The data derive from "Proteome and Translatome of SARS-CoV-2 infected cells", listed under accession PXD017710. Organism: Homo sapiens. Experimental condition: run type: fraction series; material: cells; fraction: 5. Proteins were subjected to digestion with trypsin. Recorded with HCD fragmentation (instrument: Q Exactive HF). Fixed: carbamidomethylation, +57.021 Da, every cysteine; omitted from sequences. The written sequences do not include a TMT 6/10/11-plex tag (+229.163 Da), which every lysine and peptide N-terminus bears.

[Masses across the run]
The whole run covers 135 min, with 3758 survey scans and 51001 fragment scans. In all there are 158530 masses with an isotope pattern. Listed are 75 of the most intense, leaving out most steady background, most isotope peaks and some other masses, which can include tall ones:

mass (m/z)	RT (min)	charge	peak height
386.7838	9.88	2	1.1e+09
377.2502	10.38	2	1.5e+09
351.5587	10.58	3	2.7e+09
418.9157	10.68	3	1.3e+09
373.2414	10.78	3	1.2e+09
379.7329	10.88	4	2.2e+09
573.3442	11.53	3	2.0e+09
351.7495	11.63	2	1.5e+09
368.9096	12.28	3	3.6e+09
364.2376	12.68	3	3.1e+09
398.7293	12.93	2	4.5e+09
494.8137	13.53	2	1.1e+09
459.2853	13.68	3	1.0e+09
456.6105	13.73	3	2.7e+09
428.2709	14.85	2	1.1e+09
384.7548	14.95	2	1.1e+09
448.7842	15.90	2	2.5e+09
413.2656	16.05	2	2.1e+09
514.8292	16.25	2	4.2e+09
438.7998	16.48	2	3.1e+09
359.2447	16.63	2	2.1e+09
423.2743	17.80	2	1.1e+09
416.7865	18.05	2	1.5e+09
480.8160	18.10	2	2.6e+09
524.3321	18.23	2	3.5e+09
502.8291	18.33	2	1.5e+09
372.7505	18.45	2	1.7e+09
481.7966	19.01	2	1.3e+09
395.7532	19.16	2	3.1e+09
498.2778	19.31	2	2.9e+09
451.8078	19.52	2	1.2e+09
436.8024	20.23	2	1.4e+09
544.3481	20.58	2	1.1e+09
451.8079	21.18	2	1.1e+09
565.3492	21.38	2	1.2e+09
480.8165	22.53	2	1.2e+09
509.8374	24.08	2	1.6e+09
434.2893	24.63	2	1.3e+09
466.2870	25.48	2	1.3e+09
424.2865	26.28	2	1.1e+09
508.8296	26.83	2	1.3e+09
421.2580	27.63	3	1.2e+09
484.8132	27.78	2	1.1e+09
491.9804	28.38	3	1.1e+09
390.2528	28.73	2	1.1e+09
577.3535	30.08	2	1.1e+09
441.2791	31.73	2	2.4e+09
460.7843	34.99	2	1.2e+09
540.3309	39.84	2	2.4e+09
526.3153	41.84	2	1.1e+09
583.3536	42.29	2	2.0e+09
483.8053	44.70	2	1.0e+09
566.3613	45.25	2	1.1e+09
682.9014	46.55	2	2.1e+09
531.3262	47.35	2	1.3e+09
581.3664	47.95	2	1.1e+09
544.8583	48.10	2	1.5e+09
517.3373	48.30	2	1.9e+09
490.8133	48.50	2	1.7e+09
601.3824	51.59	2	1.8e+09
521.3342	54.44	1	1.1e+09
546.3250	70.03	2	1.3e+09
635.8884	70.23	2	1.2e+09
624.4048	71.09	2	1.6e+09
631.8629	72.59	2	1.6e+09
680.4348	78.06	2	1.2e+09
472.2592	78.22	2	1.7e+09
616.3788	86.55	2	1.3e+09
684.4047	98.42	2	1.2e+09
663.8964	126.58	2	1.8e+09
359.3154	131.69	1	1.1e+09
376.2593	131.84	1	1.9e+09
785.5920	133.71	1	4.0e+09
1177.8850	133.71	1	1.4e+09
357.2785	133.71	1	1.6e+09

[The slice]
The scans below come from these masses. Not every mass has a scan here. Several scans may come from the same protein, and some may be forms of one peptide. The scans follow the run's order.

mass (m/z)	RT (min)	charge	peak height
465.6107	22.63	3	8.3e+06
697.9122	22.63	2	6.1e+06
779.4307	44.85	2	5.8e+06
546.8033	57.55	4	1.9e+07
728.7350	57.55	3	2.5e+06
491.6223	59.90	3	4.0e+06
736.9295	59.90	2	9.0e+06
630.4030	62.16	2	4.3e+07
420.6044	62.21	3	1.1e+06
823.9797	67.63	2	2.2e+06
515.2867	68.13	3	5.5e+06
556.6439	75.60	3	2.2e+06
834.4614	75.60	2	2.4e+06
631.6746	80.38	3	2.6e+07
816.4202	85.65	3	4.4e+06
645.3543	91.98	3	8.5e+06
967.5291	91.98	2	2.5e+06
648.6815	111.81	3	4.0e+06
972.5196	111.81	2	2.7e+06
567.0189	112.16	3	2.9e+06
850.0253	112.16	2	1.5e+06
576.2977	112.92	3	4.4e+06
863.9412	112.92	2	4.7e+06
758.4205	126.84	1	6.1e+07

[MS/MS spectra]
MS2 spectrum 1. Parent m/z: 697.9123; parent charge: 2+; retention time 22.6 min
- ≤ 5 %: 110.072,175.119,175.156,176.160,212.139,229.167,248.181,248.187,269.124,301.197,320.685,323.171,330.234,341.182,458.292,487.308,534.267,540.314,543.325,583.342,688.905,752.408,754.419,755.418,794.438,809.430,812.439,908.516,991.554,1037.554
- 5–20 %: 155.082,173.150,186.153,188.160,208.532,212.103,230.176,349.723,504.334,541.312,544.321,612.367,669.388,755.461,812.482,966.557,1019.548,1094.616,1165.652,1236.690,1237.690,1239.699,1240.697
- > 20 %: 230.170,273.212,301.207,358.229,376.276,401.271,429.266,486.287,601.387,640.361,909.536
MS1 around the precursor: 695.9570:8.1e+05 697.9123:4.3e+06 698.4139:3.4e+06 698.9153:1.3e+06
What it could be: {"AGAGPGGPPQK": "99%"}
From: U3 small nucleolar RNA-associated protein 18 homolog (UTP18, Q9Y5J1)
Ions assigned:
- y1, 376.276
- y2, 504.334
- y3, 601.387
- y5, 755.461
- y6, 812.482
- y7, 909.536
- y8, 966.557
- y10, 1094.616
- b1, 301.207
- b2, 358.229
- b3, 429.266
- b4, 486.287
- b5, 583.342
- b6, 640.361
- b8, 794.438
- b10, 1019.548
- y2-NH3, 487.308
- a1, 273.212
- a2, 330.234
- a3, 401.271
- a4, 458.292
- a6, 612.367
- a10, 991.554
- prec-H2O^2, 688.905
- internal GP, 155.082
- internal GPG, 212.103
- internal GPGG, 269.124
- internal PPQ, 323.171
- internal PGGPPQ, 534.267
- whole tag, 230.170

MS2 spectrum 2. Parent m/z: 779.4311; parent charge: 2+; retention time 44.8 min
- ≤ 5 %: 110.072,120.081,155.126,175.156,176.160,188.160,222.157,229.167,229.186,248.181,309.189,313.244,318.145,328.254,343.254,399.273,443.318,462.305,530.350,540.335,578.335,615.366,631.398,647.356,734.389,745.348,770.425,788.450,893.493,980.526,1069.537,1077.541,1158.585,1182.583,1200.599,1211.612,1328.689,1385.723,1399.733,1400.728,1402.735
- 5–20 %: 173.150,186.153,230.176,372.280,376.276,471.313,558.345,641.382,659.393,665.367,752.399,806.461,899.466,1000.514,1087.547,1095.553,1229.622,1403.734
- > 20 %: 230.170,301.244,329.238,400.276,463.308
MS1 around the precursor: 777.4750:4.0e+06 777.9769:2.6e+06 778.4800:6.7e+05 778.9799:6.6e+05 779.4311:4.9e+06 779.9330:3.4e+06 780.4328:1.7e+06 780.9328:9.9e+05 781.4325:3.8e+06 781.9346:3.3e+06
What it could be: {"VAASTFSSDSK": "99%"}
From: U3 small nucleolar RNA-associated protein 18 homolog (UTP18, Q9Y5J1)
Ions assigned:
- y1, 376.276
- y2, 463.308
- y3, 578.335
- y4, 665.367
- y5, 752.399
- y6, 899.466
- y7, 1000.514
- y8, 1087.547
- y9, 1158.585
- y10, 1229.622
- b1, 329.238
- b2, 400.276
- b3, 471.313
- b4, 558.345
- b5, 659.393
- b6, 806.461
- b7, 893.493
- b8, 980.526
- b9, 1095.553
- b10, 1182.583
- y4-H2O, 647.356
- y5-H2O, 734.389
- y8-H2O, 1069.537
- y10-H2O, 1211.612
- b4-H2O, 540.335
- b5-H2O, 641.382
- b6-H2O, 788.450
- b9-H2O, 1077.541
- a1, 301.244
- a2, 372.280
- a3, 443.318
- a4, 530.350
- a5, 631.398
- prec-H2O^2, 770.425
- imm. F, 120.081
- whole tag, 230.170

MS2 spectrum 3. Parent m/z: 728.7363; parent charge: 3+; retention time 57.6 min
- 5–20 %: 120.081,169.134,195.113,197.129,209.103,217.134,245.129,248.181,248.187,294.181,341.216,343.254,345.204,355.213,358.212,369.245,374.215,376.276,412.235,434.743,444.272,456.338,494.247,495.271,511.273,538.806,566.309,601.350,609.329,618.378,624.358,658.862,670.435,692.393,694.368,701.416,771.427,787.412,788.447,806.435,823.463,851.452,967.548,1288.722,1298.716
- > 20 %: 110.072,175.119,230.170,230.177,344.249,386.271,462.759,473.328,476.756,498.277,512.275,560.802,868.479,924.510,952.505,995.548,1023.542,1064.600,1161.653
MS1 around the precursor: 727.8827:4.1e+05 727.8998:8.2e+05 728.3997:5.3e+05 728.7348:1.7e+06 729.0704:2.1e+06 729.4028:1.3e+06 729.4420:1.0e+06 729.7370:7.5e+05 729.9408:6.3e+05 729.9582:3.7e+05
What it could be: {"RPPENEAPPVPFLHAQR": "99%"}
From: GPI-anchor transamidase component PIGT (PIGT, Q969N2)
Ions assigned:
- y1, 175.119
- y3, 374.215
- y4, 511.273
- y5, 624.358
- y6, 771.427
- y7, 868.479
- y7^2, 434.743
- y8, 967.548
- y9, 1064.600
- y10, 1161.653
- b1, 386.271
- b4^2, 355.213
- b5, 823.463
- b5^2, 412.235
- b6, 952.505
- b6^2, 476.756
- b7, 1023.542
- b7^2, 512.275
- b8^2, 560.802
- b9^2, 609.329
- b10^2, 658.862
- y4-NH3, 494.247
- b4-NH3, 692.393
- b5-NH3, 806.435
- b10-H2O, 1298.716
- a6, 924.510
- a7, 995.548
- internal PV-CO, 169.134
- internal PP, 195.113
- internal PV, 197.129
- internal HA, 209.103
- internal PF-CO, 217.134
- internal PF, 245.129
- internal PPV, 294.181
- internal PFL, 358.212
- internal PFLH, 495.271
- internal PFLHA, 566.309
- internal PFLHAQ, 694.368
- imm. H, 110.072
- imm. F, 120.081
- whole tag, 230.170

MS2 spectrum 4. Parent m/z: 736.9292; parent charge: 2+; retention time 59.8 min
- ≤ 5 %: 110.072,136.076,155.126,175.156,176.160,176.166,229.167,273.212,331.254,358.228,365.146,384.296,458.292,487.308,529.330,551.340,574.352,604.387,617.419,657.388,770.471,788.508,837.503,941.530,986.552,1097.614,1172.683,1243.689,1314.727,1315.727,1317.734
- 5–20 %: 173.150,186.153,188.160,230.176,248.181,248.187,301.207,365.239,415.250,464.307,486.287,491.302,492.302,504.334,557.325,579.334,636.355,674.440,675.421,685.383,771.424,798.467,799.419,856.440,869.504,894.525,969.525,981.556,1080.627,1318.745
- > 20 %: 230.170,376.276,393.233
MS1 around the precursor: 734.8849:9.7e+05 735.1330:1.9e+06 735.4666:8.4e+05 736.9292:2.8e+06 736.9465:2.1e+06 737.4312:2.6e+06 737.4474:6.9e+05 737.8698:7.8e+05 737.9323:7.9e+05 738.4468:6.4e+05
What it could be: {"YVSGYGLQK": "99%"}
From: GPI-anchor transamidase component PIGT (PIGT, Q969N2)
Ions assigned:
- y1, 376.276
- y2, 504.334
- y3, 617.419
- y4, 674.440
- y5, 837.503
- y6, 894.525
- y7, 981.556
- y8, 1080.627
- b1, 393.233
- b2, 492.302
- b3, 579.334
- b4, 636.355
- b5, 799.419
- b6, 856.440
- b7, 969.525
- y2-NH3, 487.308
- a1, 365.239
- a2, 464.307
- a3, 551.340
- a5, 771.424
- a7, 941.530
- internal SGYG, 365.146
- imm. Y, 136.076
- whole tag, 230.170

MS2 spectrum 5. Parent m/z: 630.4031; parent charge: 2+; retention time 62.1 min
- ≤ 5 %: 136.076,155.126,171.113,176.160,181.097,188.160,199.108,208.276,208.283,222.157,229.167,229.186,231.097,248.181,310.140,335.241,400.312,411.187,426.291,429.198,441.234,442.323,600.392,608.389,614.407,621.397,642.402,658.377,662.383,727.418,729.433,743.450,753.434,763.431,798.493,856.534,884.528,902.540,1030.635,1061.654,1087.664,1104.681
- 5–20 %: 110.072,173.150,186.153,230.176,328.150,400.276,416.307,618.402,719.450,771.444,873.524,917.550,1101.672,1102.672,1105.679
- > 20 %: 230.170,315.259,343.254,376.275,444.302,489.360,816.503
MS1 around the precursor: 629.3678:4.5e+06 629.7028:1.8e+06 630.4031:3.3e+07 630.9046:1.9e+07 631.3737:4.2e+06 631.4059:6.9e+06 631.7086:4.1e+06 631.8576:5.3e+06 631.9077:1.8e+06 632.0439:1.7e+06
What it could be: {"LTPTELK": "99%"}
From: Bifunctional 3'-phosphoadenosine 5'-phosphosulfate synthase 1 (PAPSS1, O43252)
Ions assigned:
- y1, 376.275
- y2, 489.360
- y3, 618.402
- y4, 719.450
- y5, 816.503
- y6, 917.550
- b1, 343.254
- b2, 444.302
- b4, 642.402
- b5, 771.444
- b6, 884.528
- y3-H2O, 600.392
- y5-H2O, 798.493
- b2-H2O, 426.291
- b5-H2O, 753.434
- a1, 315.259
- a2, 416.307
- a4, 614.407
- a5, 743.450
- a6, 856.534
- prec-H2O^2, 621.397
- internal TP-CO, 171.113
- internal TP-H2O, 181.097
- internal TP, 199.108
- internal TE, 231.097
- internal PTE-H2O, 310.140
- internal PTE, 328.150
- internal TPTE, 429.198
- internal PTEL, 441.234
- whole tag, 230.170

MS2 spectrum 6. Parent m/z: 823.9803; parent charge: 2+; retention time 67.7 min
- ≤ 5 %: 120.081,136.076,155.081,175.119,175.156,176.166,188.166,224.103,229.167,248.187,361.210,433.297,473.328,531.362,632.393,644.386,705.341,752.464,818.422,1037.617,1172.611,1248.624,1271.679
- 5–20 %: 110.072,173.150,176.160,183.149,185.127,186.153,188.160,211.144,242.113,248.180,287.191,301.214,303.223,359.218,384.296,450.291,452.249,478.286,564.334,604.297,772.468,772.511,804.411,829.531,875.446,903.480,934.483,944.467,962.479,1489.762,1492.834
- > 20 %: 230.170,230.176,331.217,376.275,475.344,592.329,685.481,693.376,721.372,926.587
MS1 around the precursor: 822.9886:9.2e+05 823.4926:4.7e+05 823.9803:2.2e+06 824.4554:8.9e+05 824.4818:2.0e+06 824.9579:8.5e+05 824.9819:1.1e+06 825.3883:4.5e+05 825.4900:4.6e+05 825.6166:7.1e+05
What it could be: {"TFNEPGSPIVK": "99%"}
From: PH-interacting protein (PHIP, Q8WWQ0)
Ions assigned:
- y1, 376.275
- y2, 475.344
- y4, 685.481
- y5, 772.511
- y6, 829.531
- y7, 926.587
- b1, 331.217
- b2, 478.286
- b3, 592.329
- b4, 721.372
- b5, 818.422
- b6, 875.446
- b7, 962.479
- b9, 1172.611
- b10, 1271.679
- y8-H2O, 1037.617
- b7-H2O, 944.467
- a1, 303.223
- a2, 450.291
- a3, 564.334
- a4, 693.376
- a7, 934.483
- internal PG, 155.081
- internal PI-CO, 183.149
- internal PI, 211.144
- internal PGS-H2O, 224.103
- internal PGS, 242.113
- internal PGSPI, 452.249
- imm. F, 120.081
- whole tag, 230.170

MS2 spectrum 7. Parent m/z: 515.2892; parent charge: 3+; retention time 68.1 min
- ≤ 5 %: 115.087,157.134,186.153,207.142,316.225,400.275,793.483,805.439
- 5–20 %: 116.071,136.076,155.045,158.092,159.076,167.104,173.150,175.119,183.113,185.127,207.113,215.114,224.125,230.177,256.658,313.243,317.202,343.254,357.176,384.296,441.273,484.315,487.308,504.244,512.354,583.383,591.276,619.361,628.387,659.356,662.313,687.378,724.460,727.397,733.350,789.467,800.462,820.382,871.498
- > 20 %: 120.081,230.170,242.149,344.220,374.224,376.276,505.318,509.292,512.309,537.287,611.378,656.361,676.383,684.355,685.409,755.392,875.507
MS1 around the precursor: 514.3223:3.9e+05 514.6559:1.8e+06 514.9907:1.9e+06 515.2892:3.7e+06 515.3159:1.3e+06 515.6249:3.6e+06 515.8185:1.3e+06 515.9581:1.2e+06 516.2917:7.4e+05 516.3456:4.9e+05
What it could be: {"SGYFALGNEK": "99%"}
From: U3 small nucleolar RNA-associated protein 18 homolog (UTP18, Q9Y5J1)
Ions assigned:
- y1, 376.276
- y2, 505.318
- y3, 619.361
- y4, 676.383
- y5, 789.467
- b1, 317.202
- b2, 374.224
- b3, 537.287
- b4, 684.355
- b5, 755.392
- y2-H2O, 487.308
- y4-NH3, 659.356
- a4, 656.361
- a5, 727.397
- internal AL-CO, 157.134
- internal AL, 185.127
- internal ALG, 242.149
- imm. F, 120.081
- imm. Y, 136.076
- whole tag, 230.170

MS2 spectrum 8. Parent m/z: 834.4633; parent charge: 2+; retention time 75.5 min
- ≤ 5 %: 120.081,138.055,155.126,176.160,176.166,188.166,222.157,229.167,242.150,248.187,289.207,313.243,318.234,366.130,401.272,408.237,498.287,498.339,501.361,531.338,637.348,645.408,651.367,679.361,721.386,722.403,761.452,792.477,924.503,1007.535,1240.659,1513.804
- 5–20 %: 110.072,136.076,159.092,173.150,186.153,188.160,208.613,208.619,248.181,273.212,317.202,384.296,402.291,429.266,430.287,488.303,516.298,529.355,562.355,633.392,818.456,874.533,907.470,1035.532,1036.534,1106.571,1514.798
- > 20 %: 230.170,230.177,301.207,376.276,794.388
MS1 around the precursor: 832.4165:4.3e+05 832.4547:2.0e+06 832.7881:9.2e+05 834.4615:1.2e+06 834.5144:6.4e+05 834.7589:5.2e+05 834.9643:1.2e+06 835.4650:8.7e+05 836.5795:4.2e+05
What it could be: {"AQSYDIQAWK": "99%"}
From: PH-interacting protein (PHIP, Q8WWQ0)
Ions assigned:
- y1, 376.276
- y2, 562.355
- y3, 633.392
- y4, 761.452
- y5, 874.533
- b1, 301.207
- b2, 429.266
- b3, 516.298
- b4, 679.361
- b5, 794.388
- b6, 907.470
- b7, 1035.532
- b8, 1106.571
- b3-H2O, 498.287
- a1, 273.212
- a2, 401.272
- a3, 488.303
- a4, 651.367
- a7, 1007.535
- internal SYD, 366.130
- imm. Y, 136.076
- imm. W, 159.092
- whole tag, 230.170

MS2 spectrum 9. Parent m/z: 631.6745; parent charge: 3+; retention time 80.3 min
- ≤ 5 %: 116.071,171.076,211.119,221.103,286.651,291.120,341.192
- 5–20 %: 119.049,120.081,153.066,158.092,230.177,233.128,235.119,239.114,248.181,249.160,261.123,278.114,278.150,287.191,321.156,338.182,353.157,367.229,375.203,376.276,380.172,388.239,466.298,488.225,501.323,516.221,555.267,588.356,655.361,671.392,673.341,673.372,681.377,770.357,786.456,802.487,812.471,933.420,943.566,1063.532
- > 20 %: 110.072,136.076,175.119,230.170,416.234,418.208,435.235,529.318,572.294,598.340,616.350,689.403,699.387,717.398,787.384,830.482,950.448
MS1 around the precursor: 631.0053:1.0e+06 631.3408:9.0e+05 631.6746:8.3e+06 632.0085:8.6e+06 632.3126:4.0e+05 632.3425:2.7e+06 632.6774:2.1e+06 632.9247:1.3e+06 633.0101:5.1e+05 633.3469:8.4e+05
What it could be: {"GELSTLLYNTHPYR": "99%"}
From: GPI-anchor transamidase component PIGT (PIGT, Q969N2)
Ions assigned:
- y1, 175.119
- y2, 338.182
- y3, 435.235
- y4, 572.294
- y4^2, 286.651
- y5, 673.341
- y6, 787.384
- y7, 950.448
- y8, 1063.532
- b1, 287.191
- b2, 416.234
- b3, 529.318
- b4, 616.350
- b5, 717.398
- b6, 830.482
- b7, 943.566
- y1-NH3, 158.092
- y2-NH3, 321.156
- y3-NH3, 418.208
- y4-NH3, 555.267
- y6-NH3, 770.357
- y7-NH3, 933.420
- b4-H2O, 598.340
- b5-H2O, 699.387
- b6-H2O, 812.471
- a2, 388.239
- a3, 501.323
- a4, 588.356
- a5, 689.403
- a6, 802.487
- internal TH-CO, 211.119
- internal TH-H2O, 221.103
- internal PY-CO, 233.128
- internal HP, 235.119
- internal TH, 239.114
- internal PY, 261.123
- internal YN, 278.114
- internal NTH, 353.157
- internal YNTH, 516.221
- imm. H, 110.072
- imm. Y, 136.076
- whole tag, 230.170

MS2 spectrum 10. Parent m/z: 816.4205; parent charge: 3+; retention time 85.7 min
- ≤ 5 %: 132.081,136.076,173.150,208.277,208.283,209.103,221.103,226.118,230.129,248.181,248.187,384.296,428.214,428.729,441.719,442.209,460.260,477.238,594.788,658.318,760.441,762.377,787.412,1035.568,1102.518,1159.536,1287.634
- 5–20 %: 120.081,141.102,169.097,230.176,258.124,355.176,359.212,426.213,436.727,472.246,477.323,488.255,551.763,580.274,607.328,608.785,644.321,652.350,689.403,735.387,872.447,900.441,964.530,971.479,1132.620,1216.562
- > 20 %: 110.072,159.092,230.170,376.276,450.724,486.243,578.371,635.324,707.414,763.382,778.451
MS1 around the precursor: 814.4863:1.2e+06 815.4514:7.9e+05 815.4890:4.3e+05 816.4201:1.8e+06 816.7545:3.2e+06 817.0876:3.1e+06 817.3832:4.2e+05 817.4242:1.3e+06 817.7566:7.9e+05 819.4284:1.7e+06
What it could be: {"EEFQHAMGGVPAWAETTK": "99%"}
From: U3 small nucleolar RNA-associated protein 18 homolog (UTP18, Q9Y5J1)
Ions assigned:
- y1, 376.276
- y2, 477.323
- y3, 578.371
- y4, 707.414
- y5, 778.451
- y6, 964.530
- y7, 1035.568
- y8, 1132.620
- b1, 359.212
- b2, 488.255
- b3, 635.324
- b4, 763.382
- b5, 900.441
- b5^2, 450.724
- b6, 971.479
- b6^2, 486.243
- b7, 1102.518
- b7^2, 551.763
- b8, 1159.536
- b8^2, 580.274
- b9, 1216.562
- b9^2, 608.785
- b10^2, 658.318
- y4-H2O, 689.403
- y5-H2O, 760.441
- b5-H2O^2, 441.719
- b5-NH3^2, 442.209
- b6-H2O^2, 477.238
- a2, 460.260
- a3, 607.328
- a4, 735.387
- a5, 872.447
- internal PA-CO, 141.102
- internal PA, 169.097
- internal HA, 209.103
- internal AW-CO, 230.129
- internal AW, 258.124
- internal PAW, 355.176
- internal PAWA, 426.213
- imm. H, 110.072
- imm. F, 120.081
- imm. W, 159.092
- whole tag, 230.170

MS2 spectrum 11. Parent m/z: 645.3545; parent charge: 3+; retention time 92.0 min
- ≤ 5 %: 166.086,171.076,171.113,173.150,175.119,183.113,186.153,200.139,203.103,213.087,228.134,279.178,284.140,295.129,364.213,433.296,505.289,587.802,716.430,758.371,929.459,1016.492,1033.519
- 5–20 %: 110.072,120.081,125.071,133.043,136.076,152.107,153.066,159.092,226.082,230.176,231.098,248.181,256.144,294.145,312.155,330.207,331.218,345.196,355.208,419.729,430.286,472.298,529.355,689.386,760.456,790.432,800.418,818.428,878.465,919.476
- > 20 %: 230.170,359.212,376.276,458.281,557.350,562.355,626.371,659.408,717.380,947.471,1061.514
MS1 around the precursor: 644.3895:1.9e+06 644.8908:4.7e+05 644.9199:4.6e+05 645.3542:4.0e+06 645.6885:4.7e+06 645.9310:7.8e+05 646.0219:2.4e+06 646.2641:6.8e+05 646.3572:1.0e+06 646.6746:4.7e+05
What it could be: {"EVVCTENLTPWK": "99%"}
From: GPI-anchor transamidase component PIGT (PIGT, Q969N2)
Ions assigned:
- y1, 376.276
- y2, 562.355
- y3, 659.408
- y3^2, 330.207
- y4, 760.456
- b1, 359.212
- b2, 458.281
- b3, 557.350
- b4, 717.380
- b5, 818.428
- b6, 947.471
- b7, 1061.514
- b5-H2O, 800.418
- b6-H2O, 929.459
- a1, 331.218
- a2, 430.286
- a3, 529.355
- a4, 689.386
- a5, 790.432
- a6, 919.476
- a7, 1033.519
- internal NL-CO, 200.139
- internal TE-CO, 203.103
- internal TE-H2O, 213.087
- internal NL, 228.134
- internal TE, 231.098
- internal PW-CO, 256.144
- internal PW, 284.140
- imm. C(cam), 133.043
- imm. W, 159.092
- whole tag, 230.170

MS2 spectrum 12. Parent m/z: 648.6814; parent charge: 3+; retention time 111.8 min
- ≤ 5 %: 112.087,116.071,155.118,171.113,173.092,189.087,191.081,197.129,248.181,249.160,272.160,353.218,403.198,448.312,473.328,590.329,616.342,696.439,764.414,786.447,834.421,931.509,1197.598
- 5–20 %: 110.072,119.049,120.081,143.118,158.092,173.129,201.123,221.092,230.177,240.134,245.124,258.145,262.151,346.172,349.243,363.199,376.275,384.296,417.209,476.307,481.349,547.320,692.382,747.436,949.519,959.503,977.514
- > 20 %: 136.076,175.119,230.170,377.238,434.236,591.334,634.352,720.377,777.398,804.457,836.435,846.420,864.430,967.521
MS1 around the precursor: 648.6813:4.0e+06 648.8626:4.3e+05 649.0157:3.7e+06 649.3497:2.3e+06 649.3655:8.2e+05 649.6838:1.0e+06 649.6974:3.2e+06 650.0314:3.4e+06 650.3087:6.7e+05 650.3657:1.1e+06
What it could be: {"FVDEGSLYGLSIATSR": "99%"}
From: U3 small nucleolar RNA-associated protein 18 homolog (UTP18, Q9Y5J1)
Ions assigned:
- y1, 175.119
- y2, 262.151
- y3, 363.199
- y4, 434.236
- y5, 547.320
- y6, 634.352
- y7, 747.436
- y8, 804.457
- y9, 967.521
- b1, 377.238
- b2, 476.307
- b3, 591.334
- b4, 720.377
- b5, 777.398
- b6, 864.430
- b7, 977.514
- b9, 1197.598
- y1-NH3, 158.092
- y2-NH3, 245.124
- y3-NH3, 346.172
- y4-NH3, 417.209
- y6-H2O, 616.342
- y8-H2O, 786.447
- y9-H2O, 949.519
- b6-H2O, 846.420
- b7-H2O, 959.503
- a1, 349.243
- a2, 448.312
- a4, 692.382
- a6, 836.435
- internal GL-CO, 143.118
- internal GL, 171.113
- internal AT, 173.092
- internal SL-CO, 173.129
- internal TS, 189.087
- internal SL, 201.123
- internal YG, 221.092
- internal GSL-H2O, 240.134
- internal GSL, 258.145
- internal SIA, 272.160
- imm. R-NH3, 112.087
- imm. F, 120.081
- imm. Y, 136.076
- whole tag, 230.170

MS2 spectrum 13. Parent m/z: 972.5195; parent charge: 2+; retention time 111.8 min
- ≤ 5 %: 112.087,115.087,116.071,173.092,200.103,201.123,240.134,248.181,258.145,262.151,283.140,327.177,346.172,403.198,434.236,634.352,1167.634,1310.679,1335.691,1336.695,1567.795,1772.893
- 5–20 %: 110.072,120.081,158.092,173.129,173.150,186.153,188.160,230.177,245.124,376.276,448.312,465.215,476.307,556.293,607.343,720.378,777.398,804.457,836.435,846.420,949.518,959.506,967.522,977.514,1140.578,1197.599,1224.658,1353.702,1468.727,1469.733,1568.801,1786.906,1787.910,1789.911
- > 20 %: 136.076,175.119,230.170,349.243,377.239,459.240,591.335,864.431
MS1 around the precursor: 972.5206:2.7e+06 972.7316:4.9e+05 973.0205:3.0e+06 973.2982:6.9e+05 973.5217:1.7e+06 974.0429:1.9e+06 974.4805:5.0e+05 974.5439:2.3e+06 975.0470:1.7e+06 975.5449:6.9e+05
The same neutral mass as scan 12, in a different charge state and at about the same time. The peaks in common include that scan's b7, b9, y1, y2, y4, y6, y8 and y9.
What it could be: {"FVDEGSLYGLSIATSR": "99%"}
From: U3 small nucleolar RNA-associated protein 18 homolog (UTP18, Q9Y5J1)
Ions assigned:
- y1, 175.119
- y2, 262.151
- y4, 434.236
- y6, 634.352
- y8, 804.457
- y9, 967.522
- y11, 1167.634
- y12, 1224.658
- y13, 1353.702
- y14, 1468.727
- y15, 1567.795
- b1, 377.239
- b2, 476.307
- b3, 591.335
- b4, 720.378
- b5, 777.398
- b6, 864.431
- b7, 977.514
- b8, 1140.578
- b9, 1197.599
- b10, 1310.679
- y1-NH3, 158.092
- y2-NH3, 245.124
- y3-NH3, 346.172
- y9-H2O, 949.518
- y13-H2O, 1335.691
- b6-H2O, 846.420
- b7-H2O, 959.506
- a1, 349.243
- a2, 448.312
- a6, 836.435
- internal AT, 173.092
- internal SL-CO, 173.129
- internal SL, 201.123
- internal GSL-H2O, 240.134
- internal GSL, 258.145
- imm. R-NH3, 112.087
- imm. F, 120.081
- imm. Y, 136.076
- whole tag, 230.170
- y13-H2O+i, 1336.695
- y14+i, 1469.733
- y15+i, 1568.801

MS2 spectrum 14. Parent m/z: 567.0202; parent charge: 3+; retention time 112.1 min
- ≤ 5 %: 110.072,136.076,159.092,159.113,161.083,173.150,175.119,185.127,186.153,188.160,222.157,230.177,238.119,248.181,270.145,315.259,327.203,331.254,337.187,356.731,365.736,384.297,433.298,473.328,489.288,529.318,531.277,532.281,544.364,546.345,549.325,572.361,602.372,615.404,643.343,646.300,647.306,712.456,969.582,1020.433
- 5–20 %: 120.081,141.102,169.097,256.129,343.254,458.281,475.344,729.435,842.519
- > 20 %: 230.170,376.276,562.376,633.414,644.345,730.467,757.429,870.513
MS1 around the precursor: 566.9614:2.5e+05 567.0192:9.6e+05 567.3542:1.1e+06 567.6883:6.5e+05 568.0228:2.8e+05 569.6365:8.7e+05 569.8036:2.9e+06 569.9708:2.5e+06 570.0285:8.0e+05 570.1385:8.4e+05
What it could be: {"LDADLLVPASVK": "99%"}
From: PH-interacting protein (PHIP, Q8WWQ0)
Ions assigned:
- y1, 376.276
- y2, 475.344
- y3, 562.376
- y4, 633.414
- y5, 730.467
- y5^2, 365.736
- b1, 343.254
- b2, 458.281
- b3, 529.318
- b4, 644.345
- b5, 757.429
- b6, 870.513
- b7, 969.582
- y3-H2O, 544.364
- y4-H2O, 615.404
- y5-H2O, 712.456
- y5-H2O^2, 356.731
- a1, 315.259
- a5, 729.435
- a6, 842.519
- internal PA-CO, 141.102
- internal PA, 169.097
- internal PAS-H2O, 238.119
- internal PAS, 256.129
- whole tag, 230.170

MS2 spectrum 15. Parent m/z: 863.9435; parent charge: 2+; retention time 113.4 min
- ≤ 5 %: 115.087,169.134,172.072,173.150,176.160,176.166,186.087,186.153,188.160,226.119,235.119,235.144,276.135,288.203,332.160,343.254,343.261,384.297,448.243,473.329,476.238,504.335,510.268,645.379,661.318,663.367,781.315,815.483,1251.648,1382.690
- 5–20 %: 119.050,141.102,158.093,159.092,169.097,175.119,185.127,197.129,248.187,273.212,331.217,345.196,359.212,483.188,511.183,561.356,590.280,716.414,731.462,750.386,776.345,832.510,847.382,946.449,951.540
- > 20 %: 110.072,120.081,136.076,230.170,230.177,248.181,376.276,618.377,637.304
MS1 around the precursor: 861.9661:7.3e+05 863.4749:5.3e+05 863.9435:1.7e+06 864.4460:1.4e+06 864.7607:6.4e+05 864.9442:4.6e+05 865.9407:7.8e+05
What it could be: {"DMNADAVFAFQLR": "99%"}
From: Bifunctional 3'-phosphoadenosine 5'-phosphosulfate synthase 1 (PAPSS1, O43252)
Ions assigned:
- y1, 175.119
- y2, 288.203
- y8, 951.540
- y11, 1251.648
- y12, 1382.690
- b1, 345.196
- b2, 476.238
- b3, 590.280
- b4, 661.318
- b5, 776.345
- b6, 847.382
- b7, 946.449
- y1-NH3, 158.093
- a2, 448.243
- imm. F, 120.081
- whole tag, 230.170

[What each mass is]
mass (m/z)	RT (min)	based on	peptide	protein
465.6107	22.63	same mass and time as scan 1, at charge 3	AGAGPGGPPQK	UTP18
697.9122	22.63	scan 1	AGAGPGGPPQK	UTP18
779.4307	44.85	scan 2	VAASTFSSDSK	UTP18
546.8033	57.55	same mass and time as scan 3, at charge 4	RPPENEAPPVPFLHAQR	PIGT
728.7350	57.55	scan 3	RPPENEAPPVPFLHAQR	PIGT
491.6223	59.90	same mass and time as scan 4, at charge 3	YVSGYGLQK	PIGT
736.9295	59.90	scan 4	YVSGYGLQK	PIGT
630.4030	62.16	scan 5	LTPTELK	PAPSS1
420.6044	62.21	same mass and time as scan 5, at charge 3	LTPTELK	PAPSS1
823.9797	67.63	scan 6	TFNEPGSPIVK	PHIP
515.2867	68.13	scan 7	SGYFALGNEK	UTP18
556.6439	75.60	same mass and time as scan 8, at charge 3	AQSYDIQAWK	PHIP
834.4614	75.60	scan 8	AQSYDIQAWK	PHIP
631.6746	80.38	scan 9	GELSTLLYNTHPYR	PIGT
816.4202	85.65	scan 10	EEFQHAMGGVPAWAETTK	UTP18
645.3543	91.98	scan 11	EVVCTENLTPWK	PIGT
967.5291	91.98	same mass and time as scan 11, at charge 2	EVVCTENLTPWK	PIGT
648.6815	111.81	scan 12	FVDEGSLYGLSIATSR	UTP18
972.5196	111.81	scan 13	FVDEGSLYGLSIATSR	UTP18
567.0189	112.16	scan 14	LDADLLVPASVK	PHIP
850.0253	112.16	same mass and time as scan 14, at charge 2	LDADLLVPASVK	PHIP
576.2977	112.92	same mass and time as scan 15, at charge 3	DMNADAVFAFQLR	PAPSS1
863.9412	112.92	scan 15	DMNADAVFAFQLR	PAPSS1
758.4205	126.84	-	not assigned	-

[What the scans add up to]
- Scans 1, 2, 7, 10, 12 and 13: 5 peptides of U3 small nucleolar RNA-associated protein 18 homolog (UTP18, Q9Y5J1). These scans cover residues 31-41, 184-201, 385-395, 420-435 and 533-542 of its 556 residues.
- Scans 3, 4, 9 and 11: 4 peptides of GPI-anchor transamidase component PIGT (PIGT, Q969N2). These scans cover residues 179-190 and 340-379 of its 578 residues.
- Scans 5 and 15: 2 peptides of Bifunctional 3'-phosphoadenosine 5'-phosphosulfate synthase 1 (PAPSS1, O43252). These scans cover residues 398-404 and 409-421 of its 624 residues.
- Scans 6, 8 and 14: 3 peptides of PH-interacting protein (PHIP, Q8WWQ0). These scans cover residues 1237-1247, 1313-1322 and 1725-1736 of its 1821 residues.